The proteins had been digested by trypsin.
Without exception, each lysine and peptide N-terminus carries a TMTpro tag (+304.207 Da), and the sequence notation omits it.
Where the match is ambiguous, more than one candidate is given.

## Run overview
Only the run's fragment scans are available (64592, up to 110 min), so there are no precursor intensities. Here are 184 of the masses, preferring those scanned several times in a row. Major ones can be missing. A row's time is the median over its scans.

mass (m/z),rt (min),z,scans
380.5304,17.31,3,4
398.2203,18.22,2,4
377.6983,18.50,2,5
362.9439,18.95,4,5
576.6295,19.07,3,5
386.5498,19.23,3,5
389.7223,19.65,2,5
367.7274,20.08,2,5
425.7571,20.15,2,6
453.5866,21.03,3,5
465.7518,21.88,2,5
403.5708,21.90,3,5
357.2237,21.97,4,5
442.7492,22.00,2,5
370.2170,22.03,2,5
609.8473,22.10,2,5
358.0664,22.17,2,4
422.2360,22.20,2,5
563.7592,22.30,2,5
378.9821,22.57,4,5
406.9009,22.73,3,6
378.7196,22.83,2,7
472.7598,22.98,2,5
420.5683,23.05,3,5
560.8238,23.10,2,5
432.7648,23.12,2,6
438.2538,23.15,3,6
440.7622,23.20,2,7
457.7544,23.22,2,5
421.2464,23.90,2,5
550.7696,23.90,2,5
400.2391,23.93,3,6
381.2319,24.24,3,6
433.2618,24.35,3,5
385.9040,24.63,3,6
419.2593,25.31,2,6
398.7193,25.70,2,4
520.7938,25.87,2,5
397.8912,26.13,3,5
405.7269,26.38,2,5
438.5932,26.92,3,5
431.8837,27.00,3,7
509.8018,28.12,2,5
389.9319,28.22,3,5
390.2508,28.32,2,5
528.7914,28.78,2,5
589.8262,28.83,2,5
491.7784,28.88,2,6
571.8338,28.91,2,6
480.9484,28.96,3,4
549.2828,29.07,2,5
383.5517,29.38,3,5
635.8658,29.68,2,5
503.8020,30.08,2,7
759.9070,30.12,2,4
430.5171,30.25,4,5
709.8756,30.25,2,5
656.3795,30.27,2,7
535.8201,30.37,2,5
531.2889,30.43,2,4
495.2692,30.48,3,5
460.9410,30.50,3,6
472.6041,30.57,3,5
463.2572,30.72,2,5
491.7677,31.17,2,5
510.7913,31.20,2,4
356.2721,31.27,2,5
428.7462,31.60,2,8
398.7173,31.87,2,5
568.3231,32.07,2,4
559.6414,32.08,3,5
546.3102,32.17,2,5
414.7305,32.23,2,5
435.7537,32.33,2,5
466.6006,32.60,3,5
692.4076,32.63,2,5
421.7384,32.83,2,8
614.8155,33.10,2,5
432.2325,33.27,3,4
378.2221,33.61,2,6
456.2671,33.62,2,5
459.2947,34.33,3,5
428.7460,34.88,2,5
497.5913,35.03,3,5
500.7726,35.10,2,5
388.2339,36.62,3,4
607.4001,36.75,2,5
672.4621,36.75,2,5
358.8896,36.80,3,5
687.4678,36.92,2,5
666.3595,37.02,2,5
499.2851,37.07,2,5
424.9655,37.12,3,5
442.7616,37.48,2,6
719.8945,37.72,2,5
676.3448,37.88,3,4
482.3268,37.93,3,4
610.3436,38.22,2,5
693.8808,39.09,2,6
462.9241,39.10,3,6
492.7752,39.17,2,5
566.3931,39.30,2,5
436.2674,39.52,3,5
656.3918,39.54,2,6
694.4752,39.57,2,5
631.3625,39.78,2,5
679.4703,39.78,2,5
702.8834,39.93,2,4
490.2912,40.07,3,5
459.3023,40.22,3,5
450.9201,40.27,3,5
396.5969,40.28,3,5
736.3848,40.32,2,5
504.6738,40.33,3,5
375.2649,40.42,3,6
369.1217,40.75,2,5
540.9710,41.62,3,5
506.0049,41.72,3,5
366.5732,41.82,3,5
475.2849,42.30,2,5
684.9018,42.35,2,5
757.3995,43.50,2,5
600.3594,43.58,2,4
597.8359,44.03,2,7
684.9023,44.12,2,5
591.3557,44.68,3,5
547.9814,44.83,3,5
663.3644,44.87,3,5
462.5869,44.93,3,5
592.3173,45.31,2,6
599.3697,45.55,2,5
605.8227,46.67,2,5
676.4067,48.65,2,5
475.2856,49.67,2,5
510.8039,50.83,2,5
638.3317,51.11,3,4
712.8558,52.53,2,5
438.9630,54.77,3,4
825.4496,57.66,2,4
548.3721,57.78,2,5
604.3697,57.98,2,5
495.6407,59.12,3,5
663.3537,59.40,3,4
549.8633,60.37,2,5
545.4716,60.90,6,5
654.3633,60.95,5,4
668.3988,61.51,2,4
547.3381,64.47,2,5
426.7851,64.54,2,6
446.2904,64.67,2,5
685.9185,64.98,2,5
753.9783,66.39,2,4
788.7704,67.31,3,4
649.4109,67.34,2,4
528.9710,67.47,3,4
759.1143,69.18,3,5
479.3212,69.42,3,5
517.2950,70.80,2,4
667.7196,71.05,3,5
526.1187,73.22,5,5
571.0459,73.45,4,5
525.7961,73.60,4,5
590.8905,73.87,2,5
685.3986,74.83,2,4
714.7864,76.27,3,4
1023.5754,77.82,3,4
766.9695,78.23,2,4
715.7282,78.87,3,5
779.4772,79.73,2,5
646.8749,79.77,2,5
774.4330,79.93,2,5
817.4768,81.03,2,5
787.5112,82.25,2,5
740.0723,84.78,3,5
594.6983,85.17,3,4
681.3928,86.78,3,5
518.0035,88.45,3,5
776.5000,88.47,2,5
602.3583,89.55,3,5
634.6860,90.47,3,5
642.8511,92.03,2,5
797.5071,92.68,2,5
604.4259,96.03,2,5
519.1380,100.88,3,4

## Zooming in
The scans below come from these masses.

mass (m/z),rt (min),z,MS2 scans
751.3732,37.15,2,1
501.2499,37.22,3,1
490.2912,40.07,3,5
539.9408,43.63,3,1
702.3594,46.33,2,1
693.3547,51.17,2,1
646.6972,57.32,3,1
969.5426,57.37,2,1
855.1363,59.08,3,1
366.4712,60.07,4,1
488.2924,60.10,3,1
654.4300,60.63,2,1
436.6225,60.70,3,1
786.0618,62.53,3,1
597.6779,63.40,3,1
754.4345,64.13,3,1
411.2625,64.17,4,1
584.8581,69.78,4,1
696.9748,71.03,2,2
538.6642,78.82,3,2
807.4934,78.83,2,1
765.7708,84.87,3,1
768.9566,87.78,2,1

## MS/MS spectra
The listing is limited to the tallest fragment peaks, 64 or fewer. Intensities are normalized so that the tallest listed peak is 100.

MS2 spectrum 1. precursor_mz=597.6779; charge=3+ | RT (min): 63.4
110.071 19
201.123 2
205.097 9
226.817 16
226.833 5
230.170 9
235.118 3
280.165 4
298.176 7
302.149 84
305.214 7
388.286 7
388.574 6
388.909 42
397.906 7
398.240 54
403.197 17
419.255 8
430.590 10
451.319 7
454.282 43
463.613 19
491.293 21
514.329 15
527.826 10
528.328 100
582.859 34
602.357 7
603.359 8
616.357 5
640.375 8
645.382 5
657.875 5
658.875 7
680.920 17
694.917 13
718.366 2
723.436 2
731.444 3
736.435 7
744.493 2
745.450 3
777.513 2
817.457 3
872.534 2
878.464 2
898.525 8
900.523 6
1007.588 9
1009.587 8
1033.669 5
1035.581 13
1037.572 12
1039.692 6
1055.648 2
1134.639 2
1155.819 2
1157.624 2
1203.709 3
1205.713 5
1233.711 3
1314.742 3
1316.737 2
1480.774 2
Assignments: 205.097 (y1) | 302.149 (y2) | 403.197 (y3) | 419.255 (b1) | 1055.648 (b4) | 528.328 (b4^2+) | 645.382 (b6^2+) | 694.917 (b7^2+) | 718.366 (y6-H2O) | 736.435 (b8-H2O^2+) | 280.165 (internal PVT-H2O) | 298.176 (internal PVT) | 110.071 (immonium H) | 305.214 (cleaved tag)
ID: NFGKHPVTPW
Certainty: 0.99

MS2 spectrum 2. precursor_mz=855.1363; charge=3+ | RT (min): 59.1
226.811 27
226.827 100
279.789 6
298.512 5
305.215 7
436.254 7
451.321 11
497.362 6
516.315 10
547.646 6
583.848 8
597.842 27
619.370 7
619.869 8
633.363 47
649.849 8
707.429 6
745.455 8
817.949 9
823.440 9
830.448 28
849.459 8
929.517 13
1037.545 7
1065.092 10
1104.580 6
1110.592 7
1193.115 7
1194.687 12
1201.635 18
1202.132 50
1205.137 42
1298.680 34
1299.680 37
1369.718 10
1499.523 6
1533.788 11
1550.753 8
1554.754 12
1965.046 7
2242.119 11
Assignments: 830.448 (y9) | 929.517 (y10) | 1201.635 (y13) | 1298.680 (y14) | 649.849 (y14^2+) | 1369.718 (y15) | 436.254 (b1) | 516.315 (b3^2+) | 1194.687 (b4) | 597.842 (b4^2+) | 633.363 (b5^2+) | 817.949 (b9^2+) | 1065.092 (b15-H2O^2+) | 849.459 (prec-NH3^3+) | 305.215 (cleaved tag) | 1299.680 (y14 13C)
ID: MKYYAPGTNVGGTVVGGQR
Certainty: 0.90

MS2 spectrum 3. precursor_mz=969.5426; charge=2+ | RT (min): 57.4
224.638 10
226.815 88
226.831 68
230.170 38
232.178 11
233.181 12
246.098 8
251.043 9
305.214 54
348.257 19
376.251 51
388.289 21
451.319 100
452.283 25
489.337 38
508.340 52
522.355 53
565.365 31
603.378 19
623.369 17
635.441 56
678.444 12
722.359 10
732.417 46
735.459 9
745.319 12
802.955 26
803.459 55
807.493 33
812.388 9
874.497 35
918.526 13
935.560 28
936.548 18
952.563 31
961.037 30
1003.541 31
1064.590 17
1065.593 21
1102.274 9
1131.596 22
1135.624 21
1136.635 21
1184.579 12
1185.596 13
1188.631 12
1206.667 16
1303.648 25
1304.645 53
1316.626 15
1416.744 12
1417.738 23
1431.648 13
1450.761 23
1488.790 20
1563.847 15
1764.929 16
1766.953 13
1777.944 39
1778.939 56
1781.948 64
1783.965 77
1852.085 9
Assignments: 451.319 (y1) | 522.355 (y2) | 635.441 (y3) | 807.493 (y5) | 935.560 (y6) | 1064.590 (y7) | 1135.624 (y8) | 1206.667 (y9) | 376.251 (b1) | 489.337 (b2) | 603.378 (b3) | 732.417 (b4) | 803.459 (b5) | 874.497 (b6) | 1003.541 (b7) | 1131.596 (b8) | 1188.631 (b9) | 1303.648 (b10) | 1416.744 (b11) | 918.526 (y6-NH3) | 348.257 (a1) | 961.037 (prec-NH3^2+) | 305.214 (cleaved tag) | 1065.593 (y7 13C) | 1136.635 (y8 13C)
ID: ALNEAAEQGDLAK
Certainty: 0.99

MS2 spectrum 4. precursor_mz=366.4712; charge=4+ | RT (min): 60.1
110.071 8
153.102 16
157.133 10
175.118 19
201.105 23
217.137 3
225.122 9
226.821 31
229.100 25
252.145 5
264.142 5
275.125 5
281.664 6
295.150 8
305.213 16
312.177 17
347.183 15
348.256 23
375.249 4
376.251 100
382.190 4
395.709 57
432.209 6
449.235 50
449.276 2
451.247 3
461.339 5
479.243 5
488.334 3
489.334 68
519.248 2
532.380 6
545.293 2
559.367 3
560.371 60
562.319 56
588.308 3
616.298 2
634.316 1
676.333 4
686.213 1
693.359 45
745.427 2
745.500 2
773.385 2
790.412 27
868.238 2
Assignments: 175.118 (y1) | 312.177 (y2) | 449.235 (y3) | 225.122 (y3^2+) | 562.319 (y4) | 281.664 (y4^2+) | 693.359 (y5) | 347.183 (y5^2+) | 790.412 (y6) | 395.709 (y6^2+) | 264.142 (y6^3+) | 376.251 (b1) | 489.334 (b2) | 560.371 (b3) | 295.150 (y2-NH3) | 432.209 (y3-NH3) | 545.293 (y4-NH3) | 676.333 (y5-NH3) | 773.385 (y6-NH3) | 348.256 (a1) | 461.339 (a2) | 532.380 (a3) | 201.105 (internal PM-CO) | 229.100 (internal PM) | 275.125 (internal HH) | 382.190 (internal MIH) | 479.243 (internal PMIH) | 519.248 (internal MIHH) | 616.298 (internal PMIHH) | 110.071 (immonium H) | 305.213 (cleaved tag)
ID: ALALPMIHHR
Certainty: 0.99

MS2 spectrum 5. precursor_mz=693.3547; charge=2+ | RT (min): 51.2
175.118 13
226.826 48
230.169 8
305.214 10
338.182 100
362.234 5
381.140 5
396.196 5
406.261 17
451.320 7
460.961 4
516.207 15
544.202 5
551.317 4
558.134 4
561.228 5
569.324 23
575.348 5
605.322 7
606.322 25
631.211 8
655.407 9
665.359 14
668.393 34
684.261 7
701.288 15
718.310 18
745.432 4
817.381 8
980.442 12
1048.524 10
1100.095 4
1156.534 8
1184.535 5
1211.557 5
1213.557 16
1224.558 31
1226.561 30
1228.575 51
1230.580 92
Assignments: 175.118 (y1) | 338.182 (y2) | 718.310 (y6) | 817.381 (y7) | 980.442 (y8) | 406.261 (b1) | 569.324 (b2) | 668.393 (b3) | 1048.524 (b7) | 701.288 (y6-NH3) | 551.317 (b2-H2O) | 381.140 (internal PAD(-18.01)D) | 544.202 (internal PAD(-18.01)DY) | 305.214 (cleaved tag)
ID: TYVPAD(-18.01)DYR
Certainty: 0.45
Runners-up: TYVPADD(-18.01)YR, 0.45
The fragments leave the site open.

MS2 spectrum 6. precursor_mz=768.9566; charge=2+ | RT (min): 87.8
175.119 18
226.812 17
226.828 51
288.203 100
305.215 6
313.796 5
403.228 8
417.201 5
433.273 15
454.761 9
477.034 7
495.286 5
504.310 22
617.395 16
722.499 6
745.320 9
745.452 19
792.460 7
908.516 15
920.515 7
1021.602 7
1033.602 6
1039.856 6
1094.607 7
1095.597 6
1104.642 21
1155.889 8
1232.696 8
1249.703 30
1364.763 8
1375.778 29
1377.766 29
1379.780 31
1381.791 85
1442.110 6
Assignments: 175.119 (y1) | 288.203 (y2) | 403.228 (y3) | 792.460 (y6) | 920.515 (y7) | 1033.602 (y8) | 1104.642 (y9) | 433.273 (b1) | 504.310 (b2) | 617.395 (b3) | 745.452 (b4) | 908.516 (b5) | 1021.602 (b6) | 1249.703 (b8) | 1232.696 (b8-NH3) | 305.215 (cleaved tag)
ID: QAIQYLLDLR
Certainty: 0.99

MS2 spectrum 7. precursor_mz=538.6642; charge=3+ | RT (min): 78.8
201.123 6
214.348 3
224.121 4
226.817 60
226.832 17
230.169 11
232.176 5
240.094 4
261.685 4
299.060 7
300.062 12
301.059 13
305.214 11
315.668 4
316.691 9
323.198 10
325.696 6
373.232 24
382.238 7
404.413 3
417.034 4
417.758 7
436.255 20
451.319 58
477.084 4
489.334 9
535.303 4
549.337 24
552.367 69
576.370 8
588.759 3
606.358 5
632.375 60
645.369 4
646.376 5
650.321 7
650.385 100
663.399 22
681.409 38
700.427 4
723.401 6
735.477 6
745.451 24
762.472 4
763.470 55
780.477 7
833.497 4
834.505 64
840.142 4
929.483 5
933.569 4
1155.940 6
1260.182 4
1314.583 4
Assignments: 451.319 (y1) | 552.367 (y2) | 681.409 (y3) | 780.477 (y4) | 436.255 (b1) | 549.337 (b2) | 650.385 (b3) | 763.470 (b4) | 834.505 (b5) | 933.569 (b6) | 663.399 (y3-H2O) | 762.472 (y4-H2O) | 833.497 (y5-H2O) | 632.375 (b3-H2O) | 745.451 (b4-H2O) | 735.477 (a4) | 305.214 (cleaved tag)
ID: MLTLAVETK
Certainty: 0.99

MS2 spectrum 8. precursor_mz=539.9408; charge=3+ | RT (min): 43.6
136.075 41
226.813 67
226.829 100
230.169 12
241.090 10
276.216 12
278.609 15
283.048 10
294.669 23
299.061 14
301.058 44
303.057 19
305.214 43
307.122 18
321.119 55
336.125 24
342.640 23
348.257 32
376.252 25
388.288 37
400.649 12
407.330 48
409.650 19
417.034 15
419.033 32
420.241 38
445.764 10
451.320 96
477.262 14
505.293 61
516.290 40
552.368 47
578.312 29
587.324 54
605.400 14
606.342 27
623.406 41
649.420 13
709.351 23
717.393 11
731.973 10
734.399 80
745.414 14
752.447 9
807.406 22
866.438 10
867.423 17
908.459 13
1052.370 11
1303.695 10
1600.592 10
Assignments: 516.290 (y5) | 587.324 (y6) | 807.406 (y8) | 908.459 (y9) | 420.241 (b1) | 477.262 (b2) | 578.312 (b3) | 709.351 (b4) | 867.423 (b6) | 136.075 (immonium Y) | 305.214 (cleaved tag)
ID: N(+0.98)GTMTGYAGGVQR picked at isotope +1
Certainty: 0.55
Runners-up: none of these, 0.45

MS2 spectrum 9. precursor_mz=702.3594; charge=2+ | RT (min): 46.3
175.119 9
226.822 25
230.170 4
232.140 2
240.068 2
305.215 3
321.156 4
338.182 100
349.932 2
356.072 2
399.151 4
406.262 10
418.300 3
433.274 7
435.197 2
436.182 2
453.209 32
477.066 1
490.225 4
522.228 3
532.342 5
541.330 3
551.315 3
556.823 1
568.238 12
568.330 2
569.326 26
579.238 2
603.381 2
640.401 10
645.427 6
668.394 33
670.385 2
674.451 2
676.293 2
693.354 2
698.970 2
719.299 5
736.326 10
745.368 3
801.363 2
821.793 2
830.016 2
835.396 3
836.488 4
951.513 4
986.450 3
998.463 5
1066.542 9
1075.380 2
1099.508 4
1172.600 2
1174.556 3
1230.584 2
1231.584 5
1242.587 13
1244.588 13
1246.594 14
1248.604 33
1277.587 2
Assignments: 175.119 (y1) | 338.182 (y2) | 453.209 (y3) | 568.238 (y4) | 736.326 (y6) | 835.396 (y7) | 998.463 (y8) | 406.262 (b1) | 569.326 (b2) | 668.394 (b3) | 836.488 (b5) | 951.513 (b6) | 1066.542 (b7) | 321.156 (y2-NH3) | 435.197 (y3-H2O) | 436.182 (y3-NH3) | 719.299 (y6-NH3) | 551.315 (b2-H2O) | 541.330 (a2) | 640.401 (a3) | 693.354 (prec-H2O^2+) | 399.151 (internal PADD) | 305.215 (cleaved tag)
ID: TYVPADDYR
Certainty: 0.99

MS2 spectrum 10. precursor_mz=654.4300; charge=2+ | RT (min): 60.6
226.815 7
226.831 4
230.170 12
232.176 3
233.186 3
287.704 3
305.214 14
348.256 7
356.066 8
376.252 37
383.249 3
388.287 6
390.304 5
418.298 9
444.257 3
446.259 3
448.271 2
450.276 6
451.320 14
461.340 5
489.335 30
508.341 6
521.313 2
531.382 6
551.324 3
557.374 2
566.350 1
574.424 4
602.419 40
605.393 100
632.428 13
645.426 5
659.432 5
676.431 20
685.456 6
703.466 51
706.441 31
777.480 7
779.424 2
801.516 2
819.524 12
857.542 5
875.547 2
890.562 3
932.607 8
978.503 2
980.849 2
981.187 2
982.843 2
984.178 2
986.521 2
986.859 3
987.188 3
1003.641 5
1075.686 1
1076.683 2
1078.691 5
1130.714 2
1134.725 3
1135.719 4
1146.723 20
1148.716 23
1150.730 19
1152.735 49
Assignments: 451.320 (y1) | 508.341 (y2) | 605.393 (y3) | 706.441 (y4) | 819.524 (y5) | 932.607 (y6) | 376.252 (b1) | 489.335 (b2) | 602.419 (b3) | 703.466 (b4) | 857.542 (b6) | 801.516 (y5-H2O) | 685.456 (b4-H2O) | 348.256 (a1) | 461.340 (a2) | 574.424 (a3) | 645.426 (prec-H2O^2+) | 305.214 (cleaved tag)
ID: ALLTPGK
Certainty: 0.50
Runners-up: AILTPGK, 0.50
The I/L forms fit the peaks equally well.

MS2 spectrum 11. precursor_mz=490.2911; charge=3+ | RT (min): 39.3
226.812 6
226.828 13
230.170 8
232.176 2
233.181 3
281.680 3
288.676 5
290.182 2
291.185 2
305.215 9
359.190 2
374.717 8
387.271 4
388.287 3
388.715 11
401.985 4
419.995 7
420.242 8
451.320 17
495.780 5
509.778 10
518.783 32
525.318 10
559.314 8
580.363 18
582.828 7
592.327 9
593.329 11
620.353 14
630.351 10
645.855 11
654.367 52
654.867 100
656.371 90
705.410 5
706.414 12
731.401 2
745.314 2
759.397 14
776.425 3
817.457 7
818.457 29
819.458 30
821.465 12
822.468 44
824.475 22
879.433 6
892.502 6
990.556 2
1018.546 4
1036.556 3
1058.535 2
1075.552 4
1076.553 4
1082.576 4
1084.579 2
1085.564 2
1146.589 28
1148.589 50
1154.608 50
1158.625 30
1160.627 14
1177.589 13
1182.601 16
Assignments: 451.320 (y1) | 580.363 (y2) | 525.318 (y6^2+) | 420.242 (b1) | 288.676 (b2^2+) | 776.425 (b4) | 388.715 (b4^2+) | 1018.546 (b6) | 509.778 (b6^2+) | 281.680 (y2-H2O^2+) | 559.314 (b2-NH3) | 630.351 (b3-NH3) | 759.397 (b4-NH3) | 990.556 (a6) | 305.215 (cleaved tag)
ID: DRAELEK
Certainty: 0.75
Runners-up: none of these, 0.25

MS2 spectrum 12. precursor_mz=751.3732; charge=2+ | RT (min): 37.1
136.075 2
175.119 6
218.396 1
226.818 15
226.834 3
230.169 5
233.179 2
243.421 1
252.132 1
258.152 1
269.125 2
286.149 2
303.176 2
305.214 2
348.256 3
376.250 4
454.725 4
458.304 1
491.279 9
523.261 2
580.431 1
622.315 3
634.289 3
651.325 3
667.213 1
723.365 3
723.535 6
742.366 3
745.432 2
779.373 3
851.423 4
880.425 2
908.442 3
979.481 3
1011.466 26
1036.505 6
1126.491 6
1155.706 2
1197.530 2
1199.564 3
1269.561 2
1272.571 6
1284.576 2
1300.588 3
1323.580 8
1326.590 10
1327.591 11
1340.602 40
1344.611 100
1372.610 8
Assignments: 175.119 (y1) | 303.176 (y2) | 523.261 (y4) | 651.325 (y6) | 779.373 (y7) | 880.425 (y8) | 1011.466 (y9) | 1126.491 (y10) | 376.250 (b1) | 491.279 (b2) | 622.315 (b3) | 723.365 (b4) | 851.423 (b5) | 908.442 (b6) | 979.481 (b7) | 1036.505 (b8) | 1199.564 (b9) | 286.149 (y2-NH3) | 634.289 (y6-NH3) | 348.256 (a1) | 742.366 (prec-H2O^2+) | 136.075 (immonium Y) | 305.214 (cleaved tag)
ID: ADMTQGAGYQR
Certainty: 0.99

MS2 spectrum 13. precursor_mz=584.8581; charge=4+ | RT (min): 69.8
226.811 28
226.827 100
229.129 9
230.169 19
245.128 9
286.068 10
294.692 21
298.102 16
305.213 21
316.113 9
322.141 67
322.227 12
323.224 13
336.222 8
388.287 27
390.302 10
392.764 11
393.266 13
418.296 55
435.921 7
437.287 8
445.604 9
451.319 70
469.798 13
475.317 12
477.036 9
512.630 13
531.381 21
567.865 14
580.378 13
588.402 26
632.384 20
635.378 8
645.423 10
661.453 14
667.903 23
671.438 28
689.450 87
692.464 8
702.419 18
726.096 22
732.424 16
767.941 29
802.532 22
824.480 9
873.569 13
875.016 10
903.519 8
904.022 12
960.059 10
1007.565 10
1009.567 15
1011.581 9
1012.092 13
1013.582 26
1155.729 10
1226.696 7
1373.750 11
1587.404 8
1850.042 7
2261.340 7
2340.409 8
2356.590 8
Assignments: 451.319 (y1) | 294.692 (y2^2+) | 702.419 (y3) | 567.865 (y4^2+) | 632.384 (y5^2+) | 667.903 (y6^2+) | 445.604 (y6^3+) | 732.424 (y7^2+) | 767.941 (y8^2+) | 824.480 (y9^2+) | 903.519 (y11^2+) | 960.059 (y12^2+) | 418.296 (b1) | 531.381 (b2) | 588.402 (b3) | 689.450 (b4) | 802.532 (b5) | 873.569 (b6) | 875.016 (b11^2+) | 671.438 (b4-H2O) | 390.302 (a1) | 661.453 (a4) | 305.213 (cleaved tag) | 904.022 (y11^2+ 13C)
ID: ILGTIAEAEKNHK
Certainty: 0.99

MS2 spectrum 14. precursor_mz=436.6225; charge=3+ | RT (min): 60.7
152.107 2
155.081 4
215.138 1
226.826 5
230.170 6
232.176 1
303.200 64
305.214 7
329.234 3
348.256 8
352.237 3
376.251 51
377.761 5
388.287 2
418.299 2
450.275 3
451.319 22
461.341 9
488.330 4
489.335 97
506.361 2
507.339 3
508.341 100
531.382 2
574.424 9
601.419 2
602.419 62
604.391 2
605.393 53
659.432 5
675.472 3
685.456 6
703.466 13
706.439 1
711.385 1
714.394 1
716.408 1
Assignments: 451.319 (y1) | 508.341 (y2) | 605.393 (y3) | 303.200 (y3^2+) | 706.439 (y4) | 376.251 (b1) | 489.335 (b2) | 602.419 (b3) | 703.466 (b4) | 685.456 (b4-H2O) | 348.256 (a1) | 461.341 (a2) | 574.424 (a3) | 675.472 (a4) | 155.081 (internal PG) | 215.138 (internal LT) | 305.214 (cleaved tag)
ID: ALLTPGK
Certainty: 0.50
Runners-up: AILTPGK, 0.50
The I/L forms fit the peaks equally well.

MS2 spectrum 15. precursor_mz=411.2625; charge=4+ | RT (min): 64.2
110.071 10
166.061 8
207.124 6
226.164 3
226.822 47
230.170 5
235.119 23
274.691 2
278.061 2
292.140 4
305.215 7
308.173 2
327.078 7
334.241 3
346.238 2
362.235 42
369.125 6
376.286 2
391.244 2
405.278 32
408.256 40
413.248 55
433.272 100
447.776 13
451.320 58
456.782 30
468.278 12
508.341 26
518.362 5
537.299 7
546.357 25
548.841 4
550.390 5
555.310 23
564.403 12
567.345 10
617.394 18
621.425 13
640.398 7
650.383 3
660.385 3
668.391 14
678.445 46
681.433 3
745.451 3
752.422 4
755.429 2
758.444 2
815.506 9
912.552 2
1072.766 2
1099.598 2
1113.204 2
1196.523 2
Assignments: 451.320 (y1) | 226.164 (y1^2+) | 508.341 (y2) | 621.425 (y3) | 678.445 (y4) | 815.506 (y5) | 408.256 (y5^2+) | 912.552 (y6) | 456.782 (y6^2+) | 548.841 (y8^2+) | 362.235 (b1) | 433.272 (b2) | 546.357 (b3) | 617.394 (b4) | 334.241 (a1) | 405.278 (a2) | 518.362 (a3) | 207.124 (internal PH-CO) | 235.119 (internal PH) | 292.140 (internal PHG) | 308.173 (internal HGL) | 110.071 (immonium H) | 305.215 (cleaved tag)
ID: GAIALPHGLGK
Certainty: 0.99

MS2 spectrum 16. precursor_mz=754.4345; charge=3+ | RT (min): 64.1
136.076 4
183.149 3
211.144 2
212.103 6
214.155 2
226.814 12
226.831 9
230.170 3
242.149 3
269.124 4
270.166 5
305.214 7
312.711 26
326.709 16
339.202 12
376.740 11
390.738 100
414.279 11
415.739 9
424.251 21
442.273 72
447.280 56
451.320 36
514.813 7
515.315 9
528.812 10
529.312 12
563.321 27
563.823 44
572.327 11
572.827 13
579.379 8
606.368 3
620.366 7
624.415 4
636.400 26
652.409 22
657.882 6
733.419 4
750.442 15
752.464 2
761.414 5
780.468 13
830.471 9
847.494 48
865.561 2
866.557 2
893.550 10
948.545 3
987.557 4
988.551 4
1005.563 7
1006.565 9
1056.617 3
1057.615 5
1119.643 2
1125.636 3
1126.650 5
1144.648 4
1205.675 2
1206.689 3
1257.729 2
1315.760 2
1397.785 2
Assignments: 451.320 (y1) | 579.379 (y2) | 636.400 (y3) | 750.442 (y4) | 847.494 (y5) | 424.251 (y5^2+) | 948.545 (y6) | 1005.563 (y7) | 1205.675 (y9) | 442.273 (b1) | 270.166 (b2^2+) | 652.409 (b3) | 326.709 (b3^2+) | 780.468 (b4) | 390.738 (b4^2+) | 893.550 (b5) | 447.280 (b5^2+) | 1056.617 (b6) | 528.812 (b6^2+) | 572.327 (b7^2+) | 733.419 (y4-NH3) | 830.471 (y5-NH3) | 415.739 (y5-NH3^2+) | 987.557 (y7-H2O) | 1125.636 (b7-H2O) | 563.321 (b7-H2O^2+) | 1397.785 (b10-NH3) | 414.279 (a1) | 624.415 (a3) | 865.561 (a5) | 183.149 (internal PL-CO) | 211.144 (internal PL) | 212.103 (internal PN) | 214.155 (internal LQ-CO) | 242.149 (internal LQ) | 269.124 (internal PNG) | 339.202 (internal PLQ) | 136.076 (immonium Y) | 305.214 (cleaved tag) | 529.312 (b6^2+ 13C) | 572.827 (b7^2+ 13C) | 1006.565 (y7 13C) | 1206.689 (y9 13C)
ID: HPLQLYSLGTPNGQK
Certainty: 0.99

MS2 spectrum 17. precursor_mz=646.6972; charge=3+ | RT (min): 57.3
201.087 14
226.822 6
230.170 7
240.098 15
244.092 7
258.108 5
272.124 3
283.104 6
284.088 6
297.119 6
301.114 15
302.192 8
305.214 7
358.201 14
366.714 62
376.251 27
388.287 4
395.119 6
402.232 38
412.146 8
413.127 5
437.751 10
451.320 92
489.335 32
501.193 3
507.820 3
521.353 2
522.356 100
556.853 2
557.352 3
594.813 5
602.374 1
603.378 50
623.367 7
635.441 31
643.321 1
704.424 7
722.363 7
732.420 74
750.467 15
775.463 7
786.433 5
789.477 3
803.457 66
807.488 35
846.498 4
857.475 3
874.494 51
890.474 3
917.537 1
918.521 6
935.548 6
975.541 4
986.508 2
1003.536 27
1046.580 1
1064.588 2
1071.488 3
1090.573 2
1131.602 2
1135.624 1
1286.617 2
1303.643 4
Same neutral mass as scan 3, at another charge and at about the same time. The peaks in common include scan 3's b10, y1, y2, y3, y5, y6, y7 and y8.
Assignments: 451.320 (y1) | 522.356 (y2) | 635.441 (y3) | 750.467 (y4) | 807.488 (y5) | 935.548 (y6) | 1064.588 (y7) | 1135.624 (y8) | 376.251 (b1) | 489.335 (b2) | 603.378 (b3) | 732.420 (b4) | 803.457 (b5) | 874.494 (b6) | 1003.536 (b7) | 1131.602 (b8) | 1303.643 (b10) | 789.477 (y5-H2O) | 917.537 (y6-H2O) | 918.521 (y6-NH3) | 1046.580 (y7-H2O) | 786.433 (b5-NH3) | 857.475 (b6-NH3) | 986.508 (b7-NH3) | 1286.617 (b10-NH3) | 704.424 (a4) | 775.463 (a5) | 846.498 (a6) | 975.541 (a7) | 201.087 (internal EA) | 240.098 (internal EQ-H2O) | 244.092 (internal NE) | 258.108 (internal EQ) | 272.124 (internal EAA) | 301.114 (internal QGD) | 305.214 (cleaved tag)
ID: ALNEAAEQGDLAK
Certainty: 0.99

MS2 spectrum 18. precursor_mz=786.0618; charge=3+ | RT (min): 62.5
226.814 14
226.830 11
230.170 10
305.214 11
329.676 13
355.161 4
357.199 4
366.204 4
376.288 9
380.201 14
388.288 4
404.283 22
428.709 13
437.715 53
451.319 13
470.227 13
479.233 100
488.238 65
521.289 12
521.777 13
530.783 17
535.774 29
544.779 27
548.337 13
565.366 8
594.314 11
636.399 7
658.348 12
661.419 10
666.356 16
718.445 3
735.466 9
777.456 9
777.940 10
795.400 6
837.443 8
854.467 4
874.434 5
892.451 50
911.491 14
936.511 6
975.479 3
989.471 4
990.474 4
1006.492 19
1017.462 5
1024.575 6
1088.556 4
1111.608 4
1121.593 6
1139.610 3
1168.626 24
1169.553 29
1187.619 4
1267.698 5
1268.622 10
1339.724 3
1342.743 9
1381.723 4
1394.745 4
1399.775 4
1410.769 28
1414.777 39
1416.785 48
Assignments: 666.356 (y6) | 795.400 (y7) | 892.451 (y8) | 1006.492 (y9) | 1169.553 (y10) | 1268.622 (y11) | 521.289 (b2) | 658.348 (b3) | 329.676 (b3^2+) | 380.201 (b4^2+) | 437.715 (b5^2+) | 488.238 (b6^2+) | 1088.556 (b7) | 544.779 (b7^2+) | 1187.619 (b8) | 594.314 (b8^2+) | 989.471 (y9-NH3) | 428.709 (b5-H2O^2+) | 479.233 (b6-H2O^2+) | 535.774 (b7-H2O^2+) | 355.161 (internal PEGA) | 305.214 (cleaved tag) | 990.474 (y9-NH3 13C)
ID: SEHTDTLVYNPEGALSYR
Certainty: 0.99

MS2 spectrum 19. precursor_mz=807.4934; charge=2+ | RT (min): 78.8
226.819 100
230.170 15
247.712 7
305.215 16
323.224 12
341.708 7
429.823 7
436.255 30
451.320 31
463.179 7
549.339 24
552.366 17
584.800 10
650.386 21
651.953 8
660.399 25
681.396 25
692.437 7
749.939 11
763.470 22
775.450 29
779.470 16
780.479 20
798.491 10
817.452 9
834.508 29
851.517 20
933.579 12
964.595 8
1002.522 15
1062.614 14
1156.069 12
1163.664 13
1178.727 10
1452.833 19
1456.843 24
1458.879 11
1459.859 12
Same neutral mass as scan 7, in a different charge state and at about the same time. The peaks in common include scan 7's b2, b3, b4, b5, b6, y1, y2 and y4.
Assignments: 451.320 (y1) | 552.366 (y2) | 780.479 (y4) | 851.517 (y5) | 964.595 (y6) | 1178.727 (y8) | 436.255 (b1) | 549.339 (b2) | 650.386 (b3) | 763.470 (b4) | 834.508 (b5) | 933.579 (b6) | 1062.614 (b7) | 1163.664 (b8) | 798.491 (prec-H2O^2+) | 305.215 (cleaved tag)
ID: MLTLAVETK
Certainty: 0.99

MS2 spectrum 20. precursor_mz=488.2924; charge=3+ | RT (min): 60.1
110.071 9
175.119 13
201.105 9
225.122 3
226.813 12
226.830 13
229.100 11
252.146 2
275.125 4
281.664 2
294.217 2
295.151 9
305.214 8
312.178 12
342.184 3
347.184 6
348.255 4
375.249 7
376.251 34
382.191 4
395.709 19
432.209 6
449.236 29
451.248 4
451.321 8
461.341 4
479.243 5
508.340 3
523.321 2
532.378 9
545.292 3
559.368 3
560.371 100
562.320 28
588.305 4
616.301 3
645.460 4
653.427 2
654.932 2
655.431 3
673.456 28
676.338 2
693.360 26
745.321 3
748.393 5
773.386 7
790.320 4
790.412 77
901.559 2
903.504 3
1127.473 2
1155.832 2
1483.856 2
The same neutral mass as scan 4, at another charge and at about the same time. The peaks in common include scan 4's y3, y3^2+, y4, y4^2+, y5, y5^2+, y6 and y6^2+.
Assignments: 175.119 (y1) | 312.178 (y2) | 449.236 (y3) | 225.122 (y3^2+) | 562.320 (y4) | 281.664 (y4^2+) | 693.360 (y5) | 347.184 (y5^2+) | 790.412 (y6) | 395.709 (y6^2+) | 903.504 (y7) | 376.251 (b1) | 560.371 (b3) | 673.456 (b4) | 295.151 (y2-NH3) | 432.209 (y3-NH3) | 545.292 (y4-NH3) | 676.338 (y5-NH3) | 773.386 (y6-NH3) | 348.255 (a1) | 461.341 (a2) | 532.378 (a3) | 645.460 (a4) | 201.105 (internal PM-CO) | 229.100 (internal PM) | 275.125 (internal HH) | 342.184 (internal LPM) | 382.191 (internal MIH) | 479.243 (internal PMIH) | 616.301 (internal PMIHH) | 110.071 (immonium H) | 305.214 (cleaved tag)
ID: ALALPMIHHR
Certainty: 0.99

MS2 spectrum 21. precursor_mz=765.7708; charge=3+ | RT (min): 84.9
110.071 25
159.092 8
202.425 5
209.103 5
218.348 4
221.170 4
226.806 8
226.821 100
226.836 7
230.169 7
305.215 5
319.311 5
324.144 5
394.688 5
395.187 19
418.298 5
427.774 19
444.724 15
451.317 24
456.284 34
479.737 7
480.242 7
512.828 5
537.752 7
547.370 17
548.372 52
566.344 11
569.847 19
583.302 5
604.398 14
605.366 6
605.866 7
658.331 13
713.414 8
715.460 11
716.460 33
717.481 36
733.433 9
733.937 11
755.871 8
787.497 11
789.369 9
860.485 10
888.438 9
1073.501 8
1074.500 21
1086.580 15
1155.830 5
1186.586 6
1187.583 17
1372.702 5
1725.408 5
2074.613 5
Assignments: 451.317 (y1) | 566.344 (y2) | 713.414 (y3) | 860.485 (y4) | 1086.580 (y6) | 418.298 (b1) | 604.398 (b3) | 717.481 (b4) | 427.774 (b5^2+) | 456.284 (b6^2+) | 512.828 (b7^2+) | 569.847 (b8^2+) | 605.366 (b9^2+) | 110.071 (immonium H) | 305.215 (cleaved tag) | 605.866 (b9^2+ 13C)
ID: LSVLHGINAPEFFDK
Certainty: 0.99

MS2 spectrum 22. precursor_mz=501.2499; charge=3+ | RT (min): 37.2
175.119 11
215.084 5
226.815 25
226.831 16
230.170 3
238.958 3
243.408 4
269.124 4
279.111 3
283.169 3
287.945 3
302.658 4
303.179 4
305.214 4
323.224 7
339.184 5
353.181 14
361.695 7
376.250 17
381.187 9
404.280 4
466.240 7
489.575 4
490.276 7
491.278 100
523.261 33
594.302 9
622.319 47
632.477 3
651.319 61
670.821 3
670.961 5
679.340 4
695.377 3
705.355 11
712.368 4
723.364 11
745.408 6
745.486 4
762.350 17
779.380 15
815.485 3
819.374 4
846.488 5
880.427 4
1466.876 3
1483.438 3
The same neutral mass as scan 12, in a different charge state and at about the same time. The peaks in common include scan 12's b3, b4, y1, y2, y4, y6, y7 and y8.
Assignments: 175.119 (y1) | 303.179 (y2) | 466.240 (y3) | 523.261 (y4) | 594.302 (y5) | 651.319 (y6) | 779.380 (y7) | 880.427 (y8) | 376.250 (b1) | 491.278 (b2) | 622.319 (b3) | 723.364 (b4) | 762.350 (y7-NH3) | 705.355 (b4-H2O) | 305.214 (cleaved tag)
ID: ADMTQGAGYQR
Certainty: 0.99

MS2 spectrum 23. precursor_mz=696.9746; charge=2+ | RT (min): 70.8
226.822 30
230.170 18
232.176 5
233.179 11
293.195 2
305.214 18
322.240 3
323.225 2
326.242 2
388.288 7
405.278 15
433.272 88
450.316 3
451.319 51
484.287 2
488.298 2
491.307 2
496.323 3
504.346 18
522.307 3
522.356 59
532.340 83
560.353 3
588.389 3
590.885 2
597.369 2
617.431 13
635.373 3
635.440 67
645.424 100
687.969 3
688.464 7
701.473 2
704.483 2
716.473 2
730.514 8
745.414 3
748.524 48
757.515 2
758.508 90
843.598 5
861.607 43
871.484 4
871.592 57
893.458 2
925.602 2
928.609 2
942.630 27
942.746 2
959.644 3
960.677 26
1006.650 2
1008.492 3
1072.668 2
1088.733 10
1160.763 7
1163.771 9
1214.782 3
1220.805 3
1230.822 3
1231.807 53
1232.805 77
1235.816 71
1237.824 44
Assignments: 451.319 (y1) | 522.356 (y2) | 635.440 (y3) | 748.524 (y4) | 861.607 (y5) | 960.677 (y6) | 433.272 (b1) | 532.340 (b2) | 645.424 (b3) | 758.508 (b4) | 871.592 (b5) | 942.630 (b6) | 730.514 (y4-H2O) | 925.602 (b6-NH3) | 405.278 (a1) | 504.346 (a2) | 617.431 (a3) | 843.598 (a5) | 687.969 (prec-H2O^2+) | 688.464 (prec-NH3^2+) | 326.242 (internal VII) | 305.214 (cleaved tag)
ID: QVIILAK
Certainty: 0.95

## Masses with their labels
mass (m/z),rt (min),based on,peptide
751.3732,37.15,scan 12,ADMTQGAGYQR
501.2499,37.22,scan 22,ADMTQGAGYQR
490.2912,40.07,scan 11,DRAELEK (uncertain)
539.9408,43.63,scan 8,N(+0.98)GTMTGYAGGVQR picked at isotope +1 (uncertain)
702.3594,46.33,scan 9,TYVPADDYR
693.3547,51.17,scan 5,TYVPAD(-18.01)DYR (site uncertain)
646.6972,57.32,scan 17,ALNEAAEQGDLAK
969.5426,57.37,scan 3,ALNEAAEQGDLAK
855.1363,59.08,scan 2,MKYYAPGTNVGGTVVGGQR
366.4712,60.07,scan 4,ALALPMIHHR
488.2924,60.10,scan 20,ALALPMIHHR
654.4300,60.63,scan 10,ALLTPGK (I or L uncertain)
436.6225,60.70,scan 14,ALLTPGK (I or L uncertain)
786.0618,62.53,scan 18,SEHTDTLVYNPEGALSYR
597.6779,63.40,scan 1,NFGKHPVTPW
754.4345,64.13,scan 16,HPLQLYSLGTPNGQK
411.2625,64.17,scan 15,GAIALPHGLGK
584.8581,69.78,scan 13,ILGTIAEAEKNHK
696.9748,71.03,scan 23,QVIILAK
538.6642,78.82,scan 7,MLTLAVETK
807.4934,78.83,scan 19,MLTLAVETK
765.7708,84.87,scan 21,LSVLHGINAPEFFDK
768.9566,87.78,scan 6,QAIQYLLDLR